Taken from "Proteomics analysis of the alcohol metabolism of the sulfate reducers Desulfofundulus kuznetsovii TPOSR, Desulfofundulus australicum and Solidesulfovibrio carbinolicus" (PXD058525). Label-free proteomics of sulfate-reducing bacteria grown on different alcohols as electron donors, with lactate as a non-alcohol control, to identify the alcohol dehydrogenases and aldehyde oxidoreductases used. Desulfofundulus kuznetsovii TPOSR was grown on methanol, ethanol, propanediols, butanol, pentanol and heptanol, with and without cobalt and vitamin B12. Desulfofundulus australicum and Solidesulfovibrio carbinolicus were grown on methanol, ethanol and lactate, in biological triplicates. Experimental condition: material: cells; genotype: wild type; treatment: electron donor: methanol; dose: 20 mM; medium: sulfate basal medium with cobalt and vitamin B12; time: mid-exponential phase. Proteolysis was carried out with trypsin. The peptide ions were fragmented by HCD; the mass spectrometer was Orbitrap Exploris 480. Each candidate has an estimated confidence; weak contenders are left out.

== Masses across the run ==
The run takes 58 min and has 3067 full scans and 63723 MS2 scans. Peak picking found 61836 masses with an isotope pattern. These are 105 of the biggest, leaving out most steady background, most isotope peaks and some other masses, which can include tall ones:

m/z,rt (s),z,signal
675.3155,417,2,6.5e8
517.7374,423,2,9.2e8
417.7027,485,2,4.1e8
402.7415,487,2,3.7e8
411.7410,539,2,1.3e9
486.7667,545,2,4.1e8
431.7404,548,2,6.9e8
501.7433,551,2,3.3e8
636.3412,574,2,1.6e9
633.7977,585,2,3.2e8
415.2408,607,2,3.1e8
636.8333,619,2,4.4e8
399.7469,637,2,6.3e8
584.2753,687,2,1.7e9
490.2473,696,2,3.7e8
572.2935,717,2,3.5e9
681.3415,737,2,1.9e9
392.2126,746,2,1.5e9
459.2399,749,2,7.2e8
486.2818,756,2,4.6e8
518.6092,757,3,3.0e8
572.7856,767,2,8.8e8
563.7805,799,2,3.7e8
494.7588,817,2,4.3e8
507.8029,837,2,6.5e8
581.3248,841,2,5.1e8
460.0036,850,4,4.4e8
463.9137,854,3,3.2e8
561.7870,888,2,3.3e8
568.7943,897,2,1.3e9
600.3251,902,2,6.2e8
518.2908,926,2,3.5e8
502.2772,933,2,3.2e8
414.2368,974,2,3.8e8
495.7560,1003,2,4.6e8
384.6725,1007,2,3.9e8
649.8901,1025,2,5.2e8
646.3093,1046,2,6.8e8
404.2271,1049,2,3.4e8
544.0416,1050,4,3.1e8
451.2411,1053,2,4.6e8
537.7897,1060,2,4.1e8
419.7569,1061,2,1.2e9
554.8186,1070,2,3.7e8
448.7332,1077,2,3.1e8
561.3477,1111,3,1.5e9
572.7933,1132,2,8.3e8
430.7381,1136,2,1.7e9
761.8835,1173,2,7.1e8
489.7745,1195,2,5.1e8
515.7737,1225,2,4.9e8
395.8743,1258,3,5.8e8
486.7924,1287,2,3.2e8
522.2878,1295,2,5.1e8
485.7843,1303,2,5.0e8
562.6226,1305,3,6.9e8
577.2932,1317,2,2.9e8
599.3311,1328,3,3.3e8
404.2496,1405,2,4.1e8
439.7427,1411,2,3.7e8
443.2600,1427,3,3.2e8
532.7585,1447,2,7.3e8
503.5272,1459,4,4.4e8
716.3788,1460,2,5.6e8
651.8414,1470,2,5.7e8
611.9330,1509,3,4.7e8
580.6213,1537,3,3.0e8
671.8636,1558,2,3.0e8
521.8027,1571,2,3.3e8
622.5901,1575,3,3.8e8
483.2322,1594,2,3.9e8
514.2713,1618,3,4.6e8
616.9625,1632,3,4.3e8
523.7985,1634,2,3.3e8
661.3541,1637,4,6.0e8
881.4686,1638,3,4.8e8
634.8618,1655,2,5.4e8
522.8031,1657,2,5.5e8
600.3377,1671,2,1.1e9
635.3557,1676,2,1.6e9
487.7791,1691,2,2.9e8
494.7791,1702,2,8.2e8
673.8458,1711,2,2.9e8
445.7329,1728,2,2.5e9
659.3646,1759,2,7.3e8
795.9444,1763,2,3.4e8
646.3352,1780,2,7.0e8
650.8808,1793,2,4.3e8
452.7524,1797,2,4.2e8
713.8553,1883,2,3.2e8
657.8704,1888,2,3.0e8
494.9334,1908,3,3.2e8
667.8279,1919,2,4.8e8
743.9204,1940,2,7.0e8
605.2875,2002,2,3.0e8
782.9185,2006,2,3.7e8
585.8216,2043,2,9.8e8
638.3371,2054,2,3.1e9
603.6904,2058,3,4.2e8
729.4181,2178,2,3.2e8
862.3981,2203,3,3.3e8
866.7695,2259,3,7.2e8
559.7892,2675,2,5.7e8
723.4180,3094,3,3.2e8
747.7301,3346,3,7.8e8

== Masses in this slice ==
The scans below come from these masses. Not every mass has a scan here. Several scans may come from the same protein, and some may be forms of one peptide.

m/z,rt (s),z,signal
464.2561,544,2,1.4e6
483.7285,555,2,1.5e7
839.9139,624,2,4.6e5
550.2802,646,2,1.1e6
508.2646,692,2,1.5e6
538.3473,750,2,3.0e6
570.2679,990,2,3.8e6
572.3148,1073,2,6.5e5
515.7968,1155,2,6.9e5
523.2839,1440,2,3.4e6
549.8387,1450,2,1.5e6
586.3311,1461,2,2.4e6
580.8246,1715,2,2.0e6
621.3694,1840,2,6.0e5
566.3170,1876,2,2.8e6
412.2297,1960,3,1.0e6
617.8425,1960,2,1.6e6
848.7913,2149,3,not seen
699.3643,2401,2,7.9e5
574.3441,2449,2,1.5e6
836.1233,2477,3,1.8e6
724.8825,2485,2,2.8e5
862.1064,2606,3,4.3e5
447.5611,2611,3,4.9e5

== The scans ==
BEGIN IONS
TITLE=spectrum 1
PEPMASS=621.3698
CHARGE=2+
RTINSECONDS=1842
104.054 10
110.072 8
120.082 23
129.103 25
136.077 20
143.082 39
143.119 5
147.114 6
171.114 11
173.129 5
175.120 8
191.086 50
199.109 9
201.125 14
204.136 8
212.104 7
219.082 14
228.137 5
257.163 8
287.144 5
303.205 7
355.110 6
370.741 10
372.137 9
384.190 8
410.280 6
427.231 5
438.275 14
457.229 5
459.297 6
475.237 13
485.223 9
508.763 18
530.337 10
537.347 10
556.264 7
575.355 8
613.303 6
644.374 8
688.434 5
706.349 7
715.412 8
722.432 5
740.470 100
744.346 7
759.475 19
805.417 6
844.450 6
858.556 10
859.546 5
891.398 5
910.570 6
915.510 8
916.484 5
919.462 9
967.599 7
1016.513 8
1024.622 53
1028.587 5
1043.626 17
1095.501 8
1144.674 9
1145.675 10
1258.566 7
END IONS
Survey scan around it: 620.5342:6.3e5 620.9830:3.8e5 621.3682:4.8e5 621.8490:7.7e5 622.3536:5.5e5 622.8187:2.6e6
Matches:
#1 PTGQVALLSSLR	90%
From: histidine kinase (C3Y92_15545, A0A4P6HNC5, Solidesulfovibrio carbinolicus)
Peak annotations:
* 171.114 = a2
* 175.120 = y1
* 199.109 = b2
* 228.137 = a3
* 384.190 = b4
* 575.355 = y5
* 688.434 = y6
* 759.475 = y7
* 858.556 = y8
* 1043.626 = y10
* 1144.674 = y11
* 1145.675 = y11 M+1

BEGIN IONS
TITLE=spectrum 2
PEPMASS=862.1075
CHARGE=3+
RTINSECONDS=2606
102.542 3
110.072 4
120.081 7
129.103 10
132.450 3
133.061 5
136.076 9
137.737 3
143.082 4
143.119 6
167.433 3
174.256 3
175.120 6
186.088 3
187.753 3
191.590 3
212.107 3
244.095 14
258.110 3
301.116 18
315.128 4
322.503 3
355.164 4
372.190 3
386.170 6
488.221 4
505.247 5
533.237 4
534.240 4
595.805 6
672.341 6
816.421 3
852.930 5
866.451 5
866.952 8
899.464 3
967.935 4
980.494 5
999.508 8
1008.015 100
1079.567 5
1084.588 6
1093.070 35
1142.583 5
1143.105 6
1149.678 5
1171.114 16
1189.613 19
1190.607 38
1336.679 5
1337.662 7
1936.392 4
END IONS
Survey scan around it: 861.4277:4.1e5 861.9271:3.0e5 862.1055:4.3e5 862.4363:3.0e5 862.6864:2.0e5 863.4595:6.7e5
Matches:
#1 DQGVGIPADQLESIFDRFHQVGR	90%
From: histidine kinase (C3Y92_09655, A0A4P6HJT2, Solidesulfovibrio carbinolicus)
Peak annotations:
* 110.072 = imm H
* 120.081 = imm F
* 175.120 = y1
* 186.088 = internal QG
* 244.095 = b2
* 301.116 = b3
* 866.451 = y14²⁺
* 866.952 = y14²⁺ M+1
* 999.508 = y17-NH3²⁺
* 1008.015 = y17²⁺
* 1093.070 = y19²⁺
* 1171.114 = y21²⁺

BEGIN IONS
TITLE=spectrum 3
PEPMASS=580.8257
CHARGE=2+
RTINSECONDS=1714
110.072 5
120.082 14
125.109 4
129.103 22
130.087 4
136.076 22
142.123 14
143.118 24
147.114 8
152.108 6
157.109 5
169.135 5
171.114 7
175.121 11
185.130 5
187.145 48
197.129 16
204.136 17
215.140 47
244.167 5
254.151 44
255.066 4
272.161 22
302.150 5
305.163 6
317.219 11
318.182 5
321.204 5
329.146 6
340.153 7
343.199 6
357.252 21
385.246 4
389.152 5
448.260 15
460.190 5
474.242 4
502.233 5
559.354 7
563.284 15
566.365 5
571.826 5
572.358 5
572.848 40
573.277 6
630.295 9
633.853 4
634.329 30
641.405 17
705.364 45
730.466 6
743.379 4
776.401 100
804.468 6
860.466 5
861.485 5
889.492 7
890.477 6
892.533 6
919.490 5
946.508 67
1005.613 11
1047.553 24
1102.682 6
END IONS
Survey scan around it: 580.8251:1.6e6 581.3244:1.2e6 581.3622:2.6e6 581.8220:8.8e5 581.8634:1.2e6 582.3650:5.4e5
Matches:
#1 LTGIAAADMLGK	99%
From: histidine kinase (C3Y92_09655, A0A4P6HJT2, Solidesulfovibrio carbinolicus)
Peak annotations:
* 129.103 = y1-H2O
* 130.087 = y1-NH3
* 143.118 = internal GI-CO
* 147.114 = y1
* 171.114 = internal GI
* 185.130 = internal IA
* 187.145 = a2
* 197.129 = b2-H2O
* 204.136 = y2
* 215.140 = b2
* 244.167 = a3
* 254.151 = b3-H2O
* 272.161 = b3
* 317.219 = y3
* 329.146 = internal AAAD
* 343.199 = internal TGIA
* 357.252 = a4
* 385.246 = b4
* 389.152 = internal AADM
* 448.260 = y4
* 563.284 = y5
* 571.826 = precursor-H2O²⁺
* 634.329 = y6
* 705.364 = y7
* 776.401 = y8
* 889.492 = y9
* 946.508 = y10
* 1047.553 = y11

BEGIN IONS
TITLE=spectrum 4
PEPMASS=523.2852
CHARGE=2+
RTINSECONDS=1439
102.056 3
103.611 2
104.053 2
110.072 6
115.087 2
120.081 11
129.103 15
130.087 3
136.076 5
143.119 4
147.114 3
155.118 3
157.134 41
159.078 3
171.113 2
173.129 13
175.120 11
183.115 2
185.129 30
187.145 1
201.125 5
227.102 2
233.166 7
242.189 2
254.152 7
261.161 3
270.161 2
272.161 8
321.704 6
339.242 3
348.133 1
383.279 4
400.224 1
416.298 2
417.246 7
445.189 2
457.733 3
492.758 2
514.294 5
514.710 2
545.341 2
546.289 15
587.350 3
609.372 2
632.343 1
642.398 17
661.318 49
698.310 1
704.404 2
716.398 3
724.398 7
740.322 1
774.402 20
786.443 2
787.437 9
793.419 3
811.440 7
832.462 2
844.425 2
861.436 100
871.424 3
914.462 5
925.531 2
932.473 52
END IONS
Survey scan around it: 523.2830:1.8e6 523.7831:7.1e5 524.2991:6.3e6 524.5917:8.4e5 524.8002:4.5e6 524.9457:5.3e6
Matches:
#1 IASIDELER	99%
From: DNA mismatch repair protein MutL (mutL, A0A4P6HQ66, Solidesulfovibrio carbinolicus)
Peak annotations:
* 102.056 = imm E
* 157.134 = a2
* 159.078 = internal AS
* 173.129 = internal SI-CO
* 175.120 = y1
* 183.115 = internal SI-H2O
* 185.129 = b2
* 201.125 = internal SI
* 254.152 = b3-H2O
* 272.161 = b3
* 400.224 = y3-NH3
* 417.246 = y3
* 457.733 = y8-H2O²⁺
* 546.289 = y4
* 661.318 = y5
* 724.398 = b7-H2O
* 774.402 = y6
* 861.436 = y7
* 914.462 = y8-H2O
* 932.473 = y8

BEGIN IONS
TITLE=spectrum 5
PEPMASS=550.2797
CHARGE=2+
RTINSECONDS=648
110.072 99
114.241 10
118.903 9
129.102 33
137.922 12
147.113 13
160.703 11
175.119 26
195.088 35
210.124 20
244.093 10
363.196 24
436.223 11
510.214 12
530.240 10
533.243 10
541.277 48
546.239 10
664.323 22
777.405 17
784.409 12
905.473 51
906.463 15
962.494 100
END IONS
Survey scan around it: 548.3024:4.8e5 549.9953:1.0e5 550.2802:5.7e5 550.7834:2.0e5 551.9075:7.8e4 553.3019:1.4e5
Matches:
#1 HGGALSVDSTR	99%
From: histidine kinase (C3Y92_09655, A0A4P6HJT2, Solidesulfovibrio carbinolicus)
Peak annotations:
* 110.072 = imm H
* 175.119 = y1
* 195.088 = b2
* 363.196 = y3
* 436.223 = b5
* 541.277 = precursor-H2O²⁺
* 664.323 = y6
* 777.405 = y7
* 905.473 = y9
* 962.494 = y10

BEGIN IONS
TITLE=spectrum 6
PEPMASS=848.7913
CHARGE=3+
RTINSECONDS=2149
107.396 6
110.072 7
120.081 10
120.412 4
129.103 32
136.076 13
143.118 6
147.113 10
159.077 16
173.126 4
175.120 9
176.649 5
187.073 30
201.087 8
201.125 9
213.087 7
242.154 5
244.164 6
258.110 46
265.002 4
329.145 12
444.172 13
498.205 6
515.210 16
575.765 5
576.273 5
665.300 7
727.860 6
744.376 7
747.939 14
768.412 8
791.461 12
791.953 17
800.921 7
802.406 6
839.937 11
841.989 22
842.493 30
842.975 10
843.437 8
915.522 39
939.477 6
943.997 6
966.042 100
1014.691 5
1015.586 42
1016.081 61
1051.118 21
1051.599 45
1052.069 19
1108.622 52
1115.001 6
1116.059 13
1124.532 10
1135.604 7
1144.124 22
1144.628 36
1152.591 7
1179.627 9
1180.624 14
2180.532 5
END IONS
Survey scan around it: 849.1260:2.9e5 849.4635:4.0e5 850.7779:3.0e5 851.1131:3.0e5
Matches:
#1 DAAADAVTFTSPRPTGQVALLSSLR	90%
From: histidine kinase (C3Y92_15545, A0A4P6HNC5, Solidesulfovibrio carbinolicus)
Peak annotations:
* 120.081 = imm F
* 159.077 = a2
* 175.120 = y1
* 187.073 = b2
* 201.125 = internal VT
* 258.110 = b3
* 329.145 = b4
* 444.172 = b5
* 515.210 = b6
* 747.939 = y14²⁺
* 791.461 = y15²⁺
* 841.989 = y16²⁺
* 842.493 = y16²⁺ M+1
* 915.522 = y17²⁺
* 966.042 = y18²⁺
* 1015.586 = y19²⁺
* 1016.081 = y19²⁺ M+1
* 1108.622 = y21²⁺
* 1135.604 = y22-NH3²⁺
* 1144.124 = y22²⁺
* 1144.628 = y22²⁺ M+1
* 1179.627 = y23²⁺

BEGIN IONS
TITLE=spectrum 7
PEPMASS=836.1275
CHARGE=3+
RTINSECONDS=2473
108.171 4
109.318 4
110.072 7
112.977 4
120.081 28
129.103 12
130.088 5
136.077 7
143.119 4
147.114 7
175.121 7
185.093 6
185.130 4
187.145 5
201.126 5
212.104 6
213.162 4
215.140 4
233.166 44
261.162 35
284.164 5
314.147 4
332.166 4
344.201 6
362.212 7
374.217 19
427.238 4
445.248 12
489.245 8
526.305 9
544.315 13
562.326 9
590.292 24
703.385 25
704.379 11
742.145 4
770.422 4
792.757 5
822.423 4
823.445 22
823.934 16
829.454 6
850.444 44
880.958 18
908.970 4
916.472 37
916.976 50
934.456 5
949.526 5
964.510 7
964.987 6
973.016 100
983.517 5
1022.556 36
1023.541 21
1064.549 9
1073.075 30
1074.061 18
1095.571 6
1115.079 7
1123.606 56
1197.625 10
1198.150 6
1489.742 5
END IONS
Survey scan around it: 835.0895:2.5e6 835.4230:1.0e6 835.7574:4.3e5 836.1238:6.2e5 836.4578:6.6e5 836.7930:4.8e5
Matches:
#1 LFTTVLADRPELSNVFLTDAAGR	90%
From: histidine kinase (C3Y92_15545, A0A4P6HNC5, Solidesulfovibrio carbinolicus)
Peak annotations:
* 120.081 = imm F
* 175.121 = y1
* 185.130 = internal LA
* 187.145 = internal LT-CO
* 201.126 = internal TV
* 213.162 = internal VL
* 215.140 = internal LT
* 233.166 = a2
* 261.162 = b2
* 344.201 = b3-H2O
* 362.212 = b3
* 374.217 = y4
* 445.248 = b4-H2O
* 489.245 = y5
* 544.315 = b5-H2O
* 562.326 = b5
* 590.292 = y6
* 703.385 = y7
* 770.422 = b14-H2O²⁺
* 823.445 = y15²⁺
* 850.444 = y8
* 880.958 = y16²⁺
* 916.472 = y17²⁺
* 916.976 = y17²⁺ M+1
* 949.526 = y9
* 964.510 = y18-NH3²⁺
* 973.016 = y18²⁺
* 1022.556 = y19²⁺
* 1064.549 = y20-NH3²⁺
* 1073.075 = y20²⁺
* 1115.079 = y21-NH3²⁺
* 1123.606 = y21²⁺
* 1489.742 = y14

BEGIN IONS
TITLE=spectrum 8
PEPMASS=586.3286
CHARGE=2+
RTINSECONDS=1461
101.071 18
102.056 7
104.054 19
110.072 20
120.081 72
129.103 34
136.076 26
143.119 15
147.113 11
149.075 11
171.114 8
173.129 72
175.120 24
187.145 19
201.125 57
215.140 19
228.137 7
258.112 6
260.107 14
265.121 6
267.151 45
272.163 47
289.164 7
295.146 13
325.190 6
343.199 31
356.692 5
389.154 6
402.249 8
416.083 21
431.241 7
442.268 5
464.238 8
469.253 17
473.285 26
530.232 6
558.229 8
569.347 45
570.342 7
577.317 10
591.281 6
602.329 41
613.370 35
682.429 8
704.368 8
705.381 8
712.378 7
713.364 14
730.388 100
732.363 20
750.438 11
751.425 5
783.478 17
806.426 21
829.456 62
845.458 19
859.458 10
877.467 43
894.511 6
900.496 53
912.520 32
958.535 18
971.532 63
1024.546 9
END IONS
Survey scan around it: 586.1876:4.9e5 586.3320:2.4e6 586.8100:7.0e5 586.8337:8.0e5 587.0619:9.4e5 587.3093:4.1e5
Matches:
#1 SLAAVQEAINR	99%
From: histidine kinase (C3Y92_15545, A0A4P6HNC5, Solidesulfovibrio carbinolicus)
Peak annotations:
* 101.071 = imm Q
* 102.056 = imm E
* 143.119 = internal AV-CO
* 171.114 = internal AV
* 173.129 = a2
* 175.120 = y1
* 201.125 = b2
* 228.137 = internal VQ
* 258.112 = internal QE
* 272.163 = b3
* 289.164 = y2
* 325.190 = b4-H2O
* 343.199 = b4
* 356.692 = y6-H2O²⁺
* 402.249 = y3
* 442.268 = b5
* 473.285 = y4
* 602.329 = y5
* 712.378 = y6-H2O
* 713.364 = y6-NH3
* 730.388 = y6
* 829.456 = y7
* 900.496 = y8
* 971.532 = y9
Another precursor seems to contribute: MQETLPLSPR/2 at m/z 586.31, with b2 260.107, b3 389.154, y5 569.347, y6 682.429, y7 783.478, y8 912.520

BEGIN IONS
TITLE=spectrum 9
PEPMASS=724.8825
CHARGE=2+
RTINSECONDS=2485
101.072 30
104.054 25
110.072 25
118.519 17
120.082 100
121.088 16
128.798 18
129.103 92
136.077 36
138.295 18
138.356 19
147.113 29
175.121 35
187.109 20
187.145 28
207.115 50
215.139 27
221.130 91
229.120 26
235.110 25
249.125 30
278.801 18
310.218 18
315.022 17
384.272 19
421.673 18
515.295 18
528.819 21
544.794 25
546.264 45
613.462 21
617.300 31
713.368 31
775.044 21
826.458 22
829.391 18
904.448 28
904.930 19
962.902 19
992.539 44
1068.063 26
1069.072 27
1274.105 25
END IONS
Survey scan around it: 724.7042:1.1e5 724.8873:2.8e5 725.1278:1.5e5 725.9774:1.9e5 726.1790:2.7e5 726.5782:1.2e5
Matches: unknown

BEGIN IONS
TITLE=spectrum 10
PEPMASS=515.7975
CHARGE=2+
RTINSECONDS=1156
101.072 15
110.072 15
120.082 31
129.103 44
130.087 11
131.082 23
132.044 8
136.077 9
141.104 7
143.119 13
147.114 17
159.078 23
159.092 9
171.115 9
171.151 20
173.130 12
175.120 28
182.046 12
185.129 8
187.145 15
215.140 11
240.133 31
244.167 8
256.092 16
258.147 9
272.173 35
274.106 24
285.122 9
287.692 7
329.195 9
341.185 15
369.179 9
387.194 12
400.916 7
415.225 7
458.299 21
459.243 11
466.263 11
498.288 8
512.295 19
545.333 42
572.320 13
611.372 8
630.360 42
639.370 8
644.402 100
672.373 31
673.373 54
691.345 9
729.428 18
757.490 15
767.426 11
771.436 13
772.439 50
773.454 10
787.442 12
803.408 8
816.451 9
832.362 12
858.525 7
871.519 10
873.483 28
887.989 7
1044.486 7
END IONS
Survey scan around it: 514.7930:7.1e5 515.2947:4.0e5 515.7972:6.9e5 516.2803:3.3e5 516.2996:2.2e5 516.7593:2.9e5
Matches:
#1 GDTIVSPTIK	95%
From: histidine kinase (C3Y92_09655, A0A4P6HJT2, Solidesulfovibrio carbinolicus)
Peak annotations:
* 129.103 = y1-H2O
* 130.087 = y1-NH3
* 147.114 = y1
* 256.092 = b3-H2O
* 274.106 = b3
* 369.179 = b4-H2O
* 387.194 = b4
* 458.299 = y4
* 545.333 = y5
* 644.402 = y6
* 757.490 = y7
* 858.525 = y8
Another precursor seems to contribute: GTVVTIEGPR/2 at m/z 514.80, with b2 159.078, y1 175.120, b3 258.147, y2 272.173, y3 329.195, y6 672.373, y7 771.436

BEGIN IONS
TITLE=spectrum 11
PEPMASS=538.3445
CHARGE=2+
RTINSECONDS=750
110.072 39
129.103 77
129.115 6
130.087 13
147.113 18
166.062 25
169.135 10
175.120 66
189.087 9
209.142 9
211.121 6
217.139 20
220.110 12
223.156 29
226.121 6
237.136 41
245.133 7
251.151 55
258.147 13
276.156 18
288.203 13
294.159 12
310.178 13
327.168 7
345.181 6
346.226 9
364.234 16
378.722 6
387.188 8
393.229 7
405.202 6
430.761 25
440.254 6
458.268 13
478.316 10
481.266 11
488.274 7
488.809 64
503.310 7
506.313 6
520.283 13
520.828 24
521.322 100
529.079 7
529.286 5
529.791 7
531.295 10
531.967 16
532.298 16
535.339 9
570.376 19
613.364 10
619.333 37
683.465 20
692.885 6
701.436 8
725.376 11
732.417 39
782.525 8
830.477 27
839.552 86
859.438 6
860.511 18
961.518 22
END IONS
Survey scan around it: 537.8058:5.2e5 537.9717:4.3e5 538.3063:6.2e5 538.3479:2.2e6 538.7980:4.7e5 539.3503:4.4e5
Matches:
#1 VHGVLGKPLR	99%
From: DNA mismatch repair protein MutL (mutL, A0A4P6HQ66, Solidesulfovibrio carbinolicus)
Peak annotations:
* 110.072 = imm H
* 129.115 = imm R
* 175.120 = y1
* 209.142 = a2
* 237.136 = b2
* 288.203 = y2
* 294.159 = b3
* 393.229 = b4
* 478.316 = a5
* 488.809 = y9²⁺
* 506.313 = b5
* 570.376 = y5
* 683.465 = y6
* 782.525 = y7
* 839.552 = y8

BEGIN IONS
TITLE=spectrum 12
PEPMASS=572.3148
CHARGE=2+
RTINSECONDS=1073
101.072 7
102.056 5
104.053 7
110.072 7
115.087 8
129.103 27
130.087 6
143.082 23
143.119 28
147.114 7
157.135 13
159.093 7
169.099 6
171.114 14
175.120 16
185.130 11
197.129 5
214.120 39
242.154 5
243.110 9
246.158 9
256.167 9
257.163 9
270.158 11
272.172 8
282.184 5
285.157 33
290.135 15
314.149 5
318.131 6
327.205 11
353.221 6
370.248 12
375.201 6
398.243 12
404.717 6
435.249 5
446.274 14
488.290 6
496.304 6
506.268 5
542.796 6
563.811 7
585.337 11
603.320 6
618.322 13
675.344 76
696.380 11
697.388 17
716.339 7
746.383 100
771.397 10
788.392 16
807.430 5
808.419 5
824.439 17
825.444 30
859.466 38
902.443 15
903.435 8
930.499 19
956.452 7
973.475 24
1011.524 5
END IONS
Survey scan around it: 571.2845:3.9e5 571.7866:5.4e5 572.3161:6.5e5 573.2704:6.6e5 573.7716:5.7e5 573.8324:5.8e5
Matches:
#1 AAAALAGGDLSAR	99%
From: histidine kinase (C3Y92_15545, A0A4P6HNC5, Solidesulfovibrio carbinolicus)
Peak annotations:
* 115.087 = a2
* 143.082 = b2
* 157.135 = internal AL-CO
* 175.120 = y1
* 185.130 = internal AL
* 214.120 = b3
* 246.158 = y2
* 256.167 = internal AAL
* 257.163 = a4
* 285.157 = b4
* 327.205 = internal AAAL
* 370.248 = a5
* 398.243 = b5
* 446.274 = y4
* 618.322 = y6
* 675.344 = y7
* 746.383 = y8
* 859.466 = y9
* 930.499 = y10

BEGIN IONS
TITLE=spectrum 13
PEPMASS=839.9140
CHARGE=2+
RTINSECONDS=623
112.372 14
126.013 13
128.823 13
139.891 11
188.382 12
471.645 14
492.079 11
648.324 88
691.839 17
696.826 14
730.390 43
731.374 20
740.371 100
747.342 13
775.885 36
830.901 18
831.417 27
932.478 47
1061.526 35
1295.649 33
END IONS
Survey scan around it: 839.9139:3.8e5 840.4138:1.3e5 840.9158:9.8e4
Matches:
#1 AGAPSPHETTPSGQSVR	99%
From: DNA mismatch repair protein MutL (mutL, A0A4P6HQ66, Solidesulfovibrio carbinolicus)
Peak annotations:
* 648.324 = y12²⁺
* 691.839 = y13²⁺
* 730.390 = y7
* 740.371 = y14²⁺
* 747.342 = b8
* 775.885 = y15²⁺
* 830.901 = precursor-H2O²⁺
* 831.417 = y8
* 932.478 = y9
* 1061.526 = y10
* 1295.649 = y12

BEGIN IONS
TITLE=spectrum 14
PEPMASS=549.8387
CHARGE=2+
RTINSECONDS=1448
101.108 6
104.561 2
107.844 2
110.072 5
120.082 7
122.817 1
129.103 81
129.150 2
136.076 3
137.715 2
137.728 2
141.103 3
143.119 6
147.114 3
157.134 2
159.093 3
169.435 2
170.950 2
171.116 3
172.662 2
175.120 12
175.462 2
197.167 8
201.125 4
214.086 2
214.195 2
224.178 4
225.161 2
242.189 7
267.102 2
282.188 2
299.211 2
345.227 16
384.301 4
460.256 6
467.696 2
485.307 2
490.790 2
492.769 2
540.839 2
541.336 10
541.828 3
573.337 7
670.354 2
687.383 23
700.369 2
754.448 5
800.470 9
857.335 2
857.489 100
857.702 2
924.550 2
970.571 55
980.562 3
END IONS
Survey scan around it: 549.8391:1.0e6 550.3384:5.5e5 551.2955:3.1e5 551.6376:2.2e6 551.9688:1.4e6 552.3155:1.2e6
Matches:
#1 KLGLNLDAVR	99%
From: histidine kinase (C3Y92_15545, A0A4P6HNC5, Solidesulfovibrio carbinolicus)
Peak annotations:
* 101.108 = a1
* 143.119 = internal LG-CO
* 171.116 = internal LG
* 175.120 = y1
* 214.195 = a2
* 224.178 = b2-H2O
* 225.161 = b2-NH3
* 242.189 = b2
* 282.188 = b3-NH3
* 299.211 = b3
* 345.227 = y3
* 460.256 = y4
* 540.839 = precursor-H2O²⁺
* 573.337 = y5
* 670.354 = y6-NH3
* 687.383 = y6
* 754.448 = b7
* 800.470 = y7
* 857.489 = y8
* 924.550 = b9
* 970.571 = y9

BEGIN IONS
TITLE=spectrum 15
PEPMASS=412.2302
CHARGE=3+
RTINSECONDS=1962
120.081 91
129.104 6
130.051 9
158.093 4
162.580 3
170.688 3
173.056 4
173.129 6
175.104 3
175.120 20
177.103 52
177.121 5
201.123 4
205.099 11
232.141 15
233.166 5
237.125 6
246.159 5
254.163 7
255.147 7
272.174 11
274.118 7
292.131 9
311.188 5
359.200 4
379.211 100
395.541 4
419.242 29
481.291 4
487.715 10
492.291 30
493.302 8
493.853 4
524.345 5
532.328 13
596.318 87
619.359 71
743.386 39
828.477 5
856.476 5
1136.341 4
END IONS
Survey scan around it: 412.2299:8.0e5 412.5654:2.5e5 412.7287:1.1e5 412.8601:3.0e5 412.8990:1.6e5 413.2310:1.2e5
Matches:
#1 RPGIGDFIFGR	99%
From: histidine kinase (C3Y92_15545, A0A4P6HNC5, Solidesulfovibrio carbinolicus)
Peak annotations:
* 120.081 = imm F
* 158.093 = y1-NH3
* 173.056 = internal GD
* 175.120 = y1
* 177.103 = internal FG-CO
* 205.099 = internal FG
* 232.141 = y2
* 254.163 = b2
* 311.188 = b3
* 379.211 = y3
* 481.291 = b5
* 492.291 = y4
* 596.318 = b6
* 743.386 = b7
* 828.477 = a8
* 856.476 = b8

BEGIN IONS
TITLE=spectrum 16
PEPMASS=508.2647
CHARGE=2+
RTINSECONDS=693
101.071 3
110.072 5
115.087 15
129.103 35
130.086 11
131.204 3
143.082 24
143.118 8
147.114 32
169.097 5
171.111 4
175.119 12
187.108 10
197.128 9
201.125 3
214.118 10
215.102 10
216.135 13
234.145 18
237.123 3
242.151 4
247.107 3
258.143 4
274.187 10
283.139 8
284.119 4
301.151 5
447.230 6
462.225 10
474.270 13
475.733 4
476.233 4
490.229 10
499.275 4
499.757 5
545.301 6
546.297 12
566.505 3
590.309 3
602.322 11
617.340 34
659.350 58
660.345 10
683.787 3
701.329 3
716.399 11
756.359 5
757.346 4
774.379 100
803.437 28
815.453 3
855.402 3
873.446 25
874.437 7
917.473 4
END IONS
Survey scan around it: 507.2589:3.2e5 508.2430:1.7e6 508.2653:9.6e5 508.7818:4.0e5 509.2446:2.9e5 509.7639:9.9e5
Matches:
#1 AAVDGGAAEVR	99%
From: histidine kinase (C3Y92_15545, A0A4P6HNC5, Solidesulfovibrio carbinolicus)
Peak annotations:
* 115.087 = a2
* 143.082 = b2
* 175.119 = y1
* 187.108 = internal VD-CO
* 215.102 = internal VD
* 242.151 = b3
* 274.187 = y2
* 474.270 = y4
* 499.757 = precursor-NH3²⁺
* 545.301 = y5
* 602.322 = y6
* 659.350 = y7
* 756.359 = y8-H2O
* 757.346 = y8-NH3
* 774.379 = y8
* 873.446 = y9
Another precursor seems to contribute: VNSVAVNASR/2 at m/z 508.78, with b2 214.118, b3 301.151, y4 447.230, y6 617.340, y8 803.437

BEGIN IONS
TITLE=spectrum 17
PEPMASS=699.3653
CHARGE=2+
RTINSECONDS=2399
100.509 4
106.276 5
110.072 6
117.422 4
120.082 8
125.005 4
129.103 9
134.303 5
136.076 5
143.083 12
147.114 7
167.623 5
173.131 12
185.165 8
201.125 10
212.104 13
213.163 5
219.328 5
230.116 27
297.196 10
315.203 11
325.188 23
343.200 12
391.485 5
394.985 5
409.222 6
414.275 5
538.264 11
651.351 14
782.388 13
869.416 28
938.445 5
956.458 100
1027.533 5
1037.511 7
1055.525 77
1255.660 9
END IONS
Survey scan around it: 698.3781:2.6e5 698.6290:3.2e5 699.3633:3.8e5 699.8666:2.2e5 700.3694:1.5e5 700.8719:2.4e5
Matches:
#1 AASIVSSMLEFSR	99%
From: histidine kinase (C3Y92_15545, A0A4P6HNC5, Solidesulfovibrio carbinolicus)
Peak annotations:
* 120.082 = imm F
* 143.083 = b2
* 173.131 = internal SI-CO
* 185.165 = internal IV-CO
* 201.125 = internal SI
* 212.104 = b3-H2O
* 213.163 = internal IV
* 230.116 = b3
* 315.203 = a4
* 325.188 = b4-H2O
* 343.200 = b4
* 409.222 = y3
* 538.264 = y4
* 651.351 = y5
* 782.388 = y6
* 869.416 = y7
* 938.445 = y8-H2O
* 956.458 = y8
* 1037.511 = y9-H2O
* 1055.525 = y9

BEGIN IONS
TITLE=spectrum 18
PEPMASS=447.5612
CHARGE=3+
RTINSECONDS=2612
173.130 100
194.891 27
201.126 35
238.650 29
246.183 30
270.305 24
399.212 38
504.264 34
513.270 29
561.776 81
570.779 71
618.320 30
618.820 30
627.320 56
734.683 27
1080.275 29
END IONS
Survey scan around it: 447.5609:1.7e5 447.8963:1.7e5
Matches: none found

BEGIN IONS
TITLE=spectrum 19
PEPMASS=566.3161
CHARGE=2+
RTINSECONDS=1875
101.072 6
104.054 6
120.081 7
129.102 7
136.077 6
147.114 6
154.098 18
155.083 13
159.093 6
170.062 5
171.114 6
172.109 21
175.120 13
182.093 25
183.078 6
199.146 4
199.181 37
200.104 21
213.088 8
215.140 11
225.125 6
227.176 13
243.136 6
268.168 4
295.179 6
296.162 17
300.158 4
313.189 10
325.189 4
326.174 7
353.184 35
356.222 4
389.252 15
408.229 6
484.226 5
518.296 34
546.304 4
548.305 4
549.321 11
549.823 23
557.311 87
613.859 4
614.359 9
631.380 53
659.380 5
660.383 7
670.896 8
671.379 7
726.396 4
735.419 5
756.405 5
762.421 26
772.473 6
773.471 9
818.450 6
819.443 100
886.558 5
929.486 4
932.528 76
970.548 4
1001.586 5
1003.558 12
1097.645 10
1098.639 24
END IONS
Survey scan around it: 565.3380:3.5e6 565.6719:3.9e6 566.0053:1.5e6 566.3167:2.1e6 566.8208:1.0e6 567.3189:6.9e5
Matches:
#1 QALGMLETLR	99%
From: histidine kinase (C3Y92_15545, A0A4P6HNC5, Solidesulfovibrio carbinolicus)
Peak annotations:
* 101.072 = a1
* 104.054 = imm M
* 171.114 = internal LG
* 172.109 = a2
* 175.120 = y1
* 182.093 = b2-H2O
* 183.078 = b2-NH3
* 200.104 = b2
* 215.140 = internal TL
* 225.125 = internal LE-H2O
* 243.136 = internal LE
* 295.179 = b3-H2O
* 296.162 = b3-NH3
* 313.189 = b3
* 353.184 = b4-NH3
* 389.252 = y3
* 484.226 = b5-NH3
* 518.296 = y4
* 557.311 = precursor-H2O²⁺
* 614.359 = y5-NH3
* 631.380 = y5
* 762.421 = y6
* 819.443 = y7
* 932.528 = y8
* 1003.558 = y9

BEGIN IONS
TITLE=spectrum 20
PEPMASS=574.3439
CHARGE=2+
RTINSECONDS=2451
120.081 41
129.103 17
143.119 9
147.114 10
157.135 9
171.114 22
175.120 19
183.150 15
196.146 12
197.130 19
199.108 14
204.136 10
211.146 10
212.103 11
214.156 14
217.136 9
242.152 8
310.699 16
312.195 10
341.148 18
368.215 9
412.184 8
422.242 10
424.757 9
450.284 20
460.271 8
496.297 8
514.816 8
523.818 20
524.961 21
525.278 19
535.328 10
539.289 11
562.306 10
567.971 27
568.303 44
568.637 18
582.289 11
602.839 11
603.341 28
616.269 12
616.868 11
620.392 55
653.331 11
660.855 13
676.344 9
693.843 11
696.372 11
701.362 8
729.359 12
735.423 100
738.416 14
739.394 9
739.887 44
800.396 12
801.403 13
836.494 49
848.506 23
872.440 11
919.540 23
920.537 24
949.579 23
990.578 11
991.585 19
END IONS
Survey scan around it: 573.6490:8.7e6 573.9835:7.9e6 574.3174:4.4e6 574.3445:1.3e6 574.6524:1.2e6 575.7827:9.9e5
Matches:
#1 TPLTSILGFAK	99%
From: histidine kinase (C3Y92_09655, A0A4P6HJT2, Solidesulfovibrio carbinolicus)
Peak annotations:
* 120.081 = imm F
* 129.103 = y1-H2O
* 147.114 = y1
* 171.114 = a2
* 199.108 = b2
* 312.195 = b3
* 422.242 = y4
* 514.816 = y10-H2O²⁺
* 523.818 = y10²⁺
* 535.328 = y5
* 836.494 = y8
* 949.579 = y9
Another precursor seems to contribute: FPNEAGLAAIDGLFKR/3 at m/z 573.64, with y1 175.120, y3 450.284, y5 620.392, b7 729.359, y6 735.423, b8 800.396, y7 848.506, y8 919.540, y9 990.578

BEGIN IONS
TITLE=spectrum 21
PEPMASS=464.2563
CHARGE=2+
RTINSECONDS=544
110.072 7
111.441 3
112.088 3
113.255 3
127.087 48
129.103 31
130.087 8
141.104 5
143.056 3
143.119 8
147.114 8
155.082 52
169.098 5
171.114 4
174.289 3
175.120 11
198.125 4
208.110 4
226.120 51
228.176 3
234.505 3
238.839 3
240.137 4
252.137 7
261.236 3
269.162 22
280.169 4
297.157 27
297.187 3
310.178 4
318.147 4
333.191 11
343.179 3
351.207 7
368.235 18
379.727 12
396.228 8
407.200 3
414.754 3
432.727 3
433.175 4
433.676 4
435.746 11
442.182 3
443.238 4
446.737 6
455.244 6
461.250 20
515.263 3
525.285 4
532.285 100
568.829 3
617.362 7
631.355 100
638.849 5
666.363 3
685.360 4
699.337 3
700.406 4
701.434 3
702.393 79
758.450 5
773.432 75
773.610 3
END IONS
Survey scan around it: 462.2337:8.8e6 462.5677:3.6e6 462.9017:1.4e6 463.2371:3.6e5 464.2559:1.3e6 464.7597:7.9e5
Matches:
#1 GPAAVAQGTR	99%
From: DNA mismatch repair protein MutL (mutL, A0A4P6HQ66, Solidesulfovibrio carbinolicus)
Peak annotations:
* 112.088 = imm R-NH3
* 127.087 = a2
* 141.104 = internal PA-CO
* 143.119 = internal AV-CO
* 155.082 = b2
* 169.098 = internal PA
* 171.114 = internal AV
* 175.120 = y1
* 198.125 = a3
* 208.110 = b3-H2O
* 226.120 = b3
* 240.137 = internal PAA
* 269.162 = a4
* 297.157 = b4
* 333.191 = y3
* 396.228 = b5
* 435.746 = y9²⁺
* 443.238 = y4-H2O
* 461.250 = y4
* 515.263 = y5-NH3
* 532.285 = y5
* 631.355 = y6
* 685.360 = y7-NH3
* 702.393 = y7
* 773.432 = y8

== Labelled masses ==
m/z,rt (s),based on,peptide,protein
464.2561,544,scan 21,GPAAVAQGTR,mutL
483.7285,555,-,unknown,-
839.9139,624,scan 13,AGAPSPHETTPSGQSVR,mutL
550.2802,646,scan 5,HGGALSVDSTR,histidine kinase (A0A4P6HJT2)
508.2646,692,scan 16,AAVDGGAAEVR,histidine kinase (A0A4P6HNC5)
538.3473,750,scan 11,VHGVLGKPLR,mutL
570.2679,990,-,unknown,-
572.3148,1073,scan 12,AAAALAGGDLSAR,histidine kinase (A0A4P6HNC5)
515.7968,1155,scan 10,GDTIVSPTIK,histidine kinase (A0A4P6HJT2)
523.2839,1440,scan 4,IASIDELER,mutL
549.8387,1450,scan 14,KLGLNLDAVR,histidine kinase (A0A4P6HNC5)
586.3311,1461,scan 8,SLAAVQEAINR,histidine kinase (A0A4P6HNC5)
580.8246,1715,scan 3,LTGIAAADMLGK,histidine kinase (A0A4P6HJT2)
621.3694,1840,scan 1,PTGQVALLSSLR,histidine kinase (A0A4P6HNC5)
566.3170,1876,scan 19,QALGMLETLR,histidine kinase (A0A4P6HNC5)
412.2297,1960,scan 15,RPGIGDFIFGR,histidine kinase (A0A4P6HNC5)
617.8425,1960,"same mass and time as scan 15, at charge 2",RPGIGDFIFGR,histidine kinase (A0A4P6HNC5)
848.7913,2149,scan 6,DAAADAVTFTSPRPTGQVALLSSLR,histidine kinase (A0A4P6HNC5)
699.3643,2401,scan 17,AASIVSSMLEFSR,histidine kinase (A0A4P6HNC5)
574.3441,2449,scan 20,TPLTSILGFAK,histidine kinase (A0A4P6HJT2)
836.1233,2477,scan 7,LFTTVLADRPELSNVFLTDAAGR,histidine kinase (A0A4P6HNC5)
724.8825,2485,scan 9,unknown,-
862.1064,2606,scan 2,DQGVGIPADQLESIFDRFHQVGR,histidine kinase (A0A4P6HJT2)
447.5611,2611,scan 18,unknown,-

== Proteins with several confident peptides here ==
- Scans 1, 6, 7, 8, 12, 14, 15, 16, 17 and 19: 10 peptides of histidine kinase (C3Y92_15545, A0A4P6HNC5, Solidesulfovibrio carbinolicus). These scans cover residues 61-81, 97-119, 147-157, 240-264, 330-353, 553-562 and 584-596 of its 765 residues.
- Scans 2, 3, 5, 10 and 20: 5 peptides of histidine kinase (C3Y92_09655, A0A4P6HJT2, Solidesulfovibrio carbinolicus). These scans cover residues 23-33, 255-266, 535-545 and 691-723 of its 774 residues.
- Scans 4, 11, 13 and 21: 4 peptides of DNA mismatch repair protein MutL (mutL, A0A4P6HQ66, Solidesulfovibrio carbinolicus). These scans cover residues 87-95, 141-150, 239-248 and 370-386 of its 734 residues.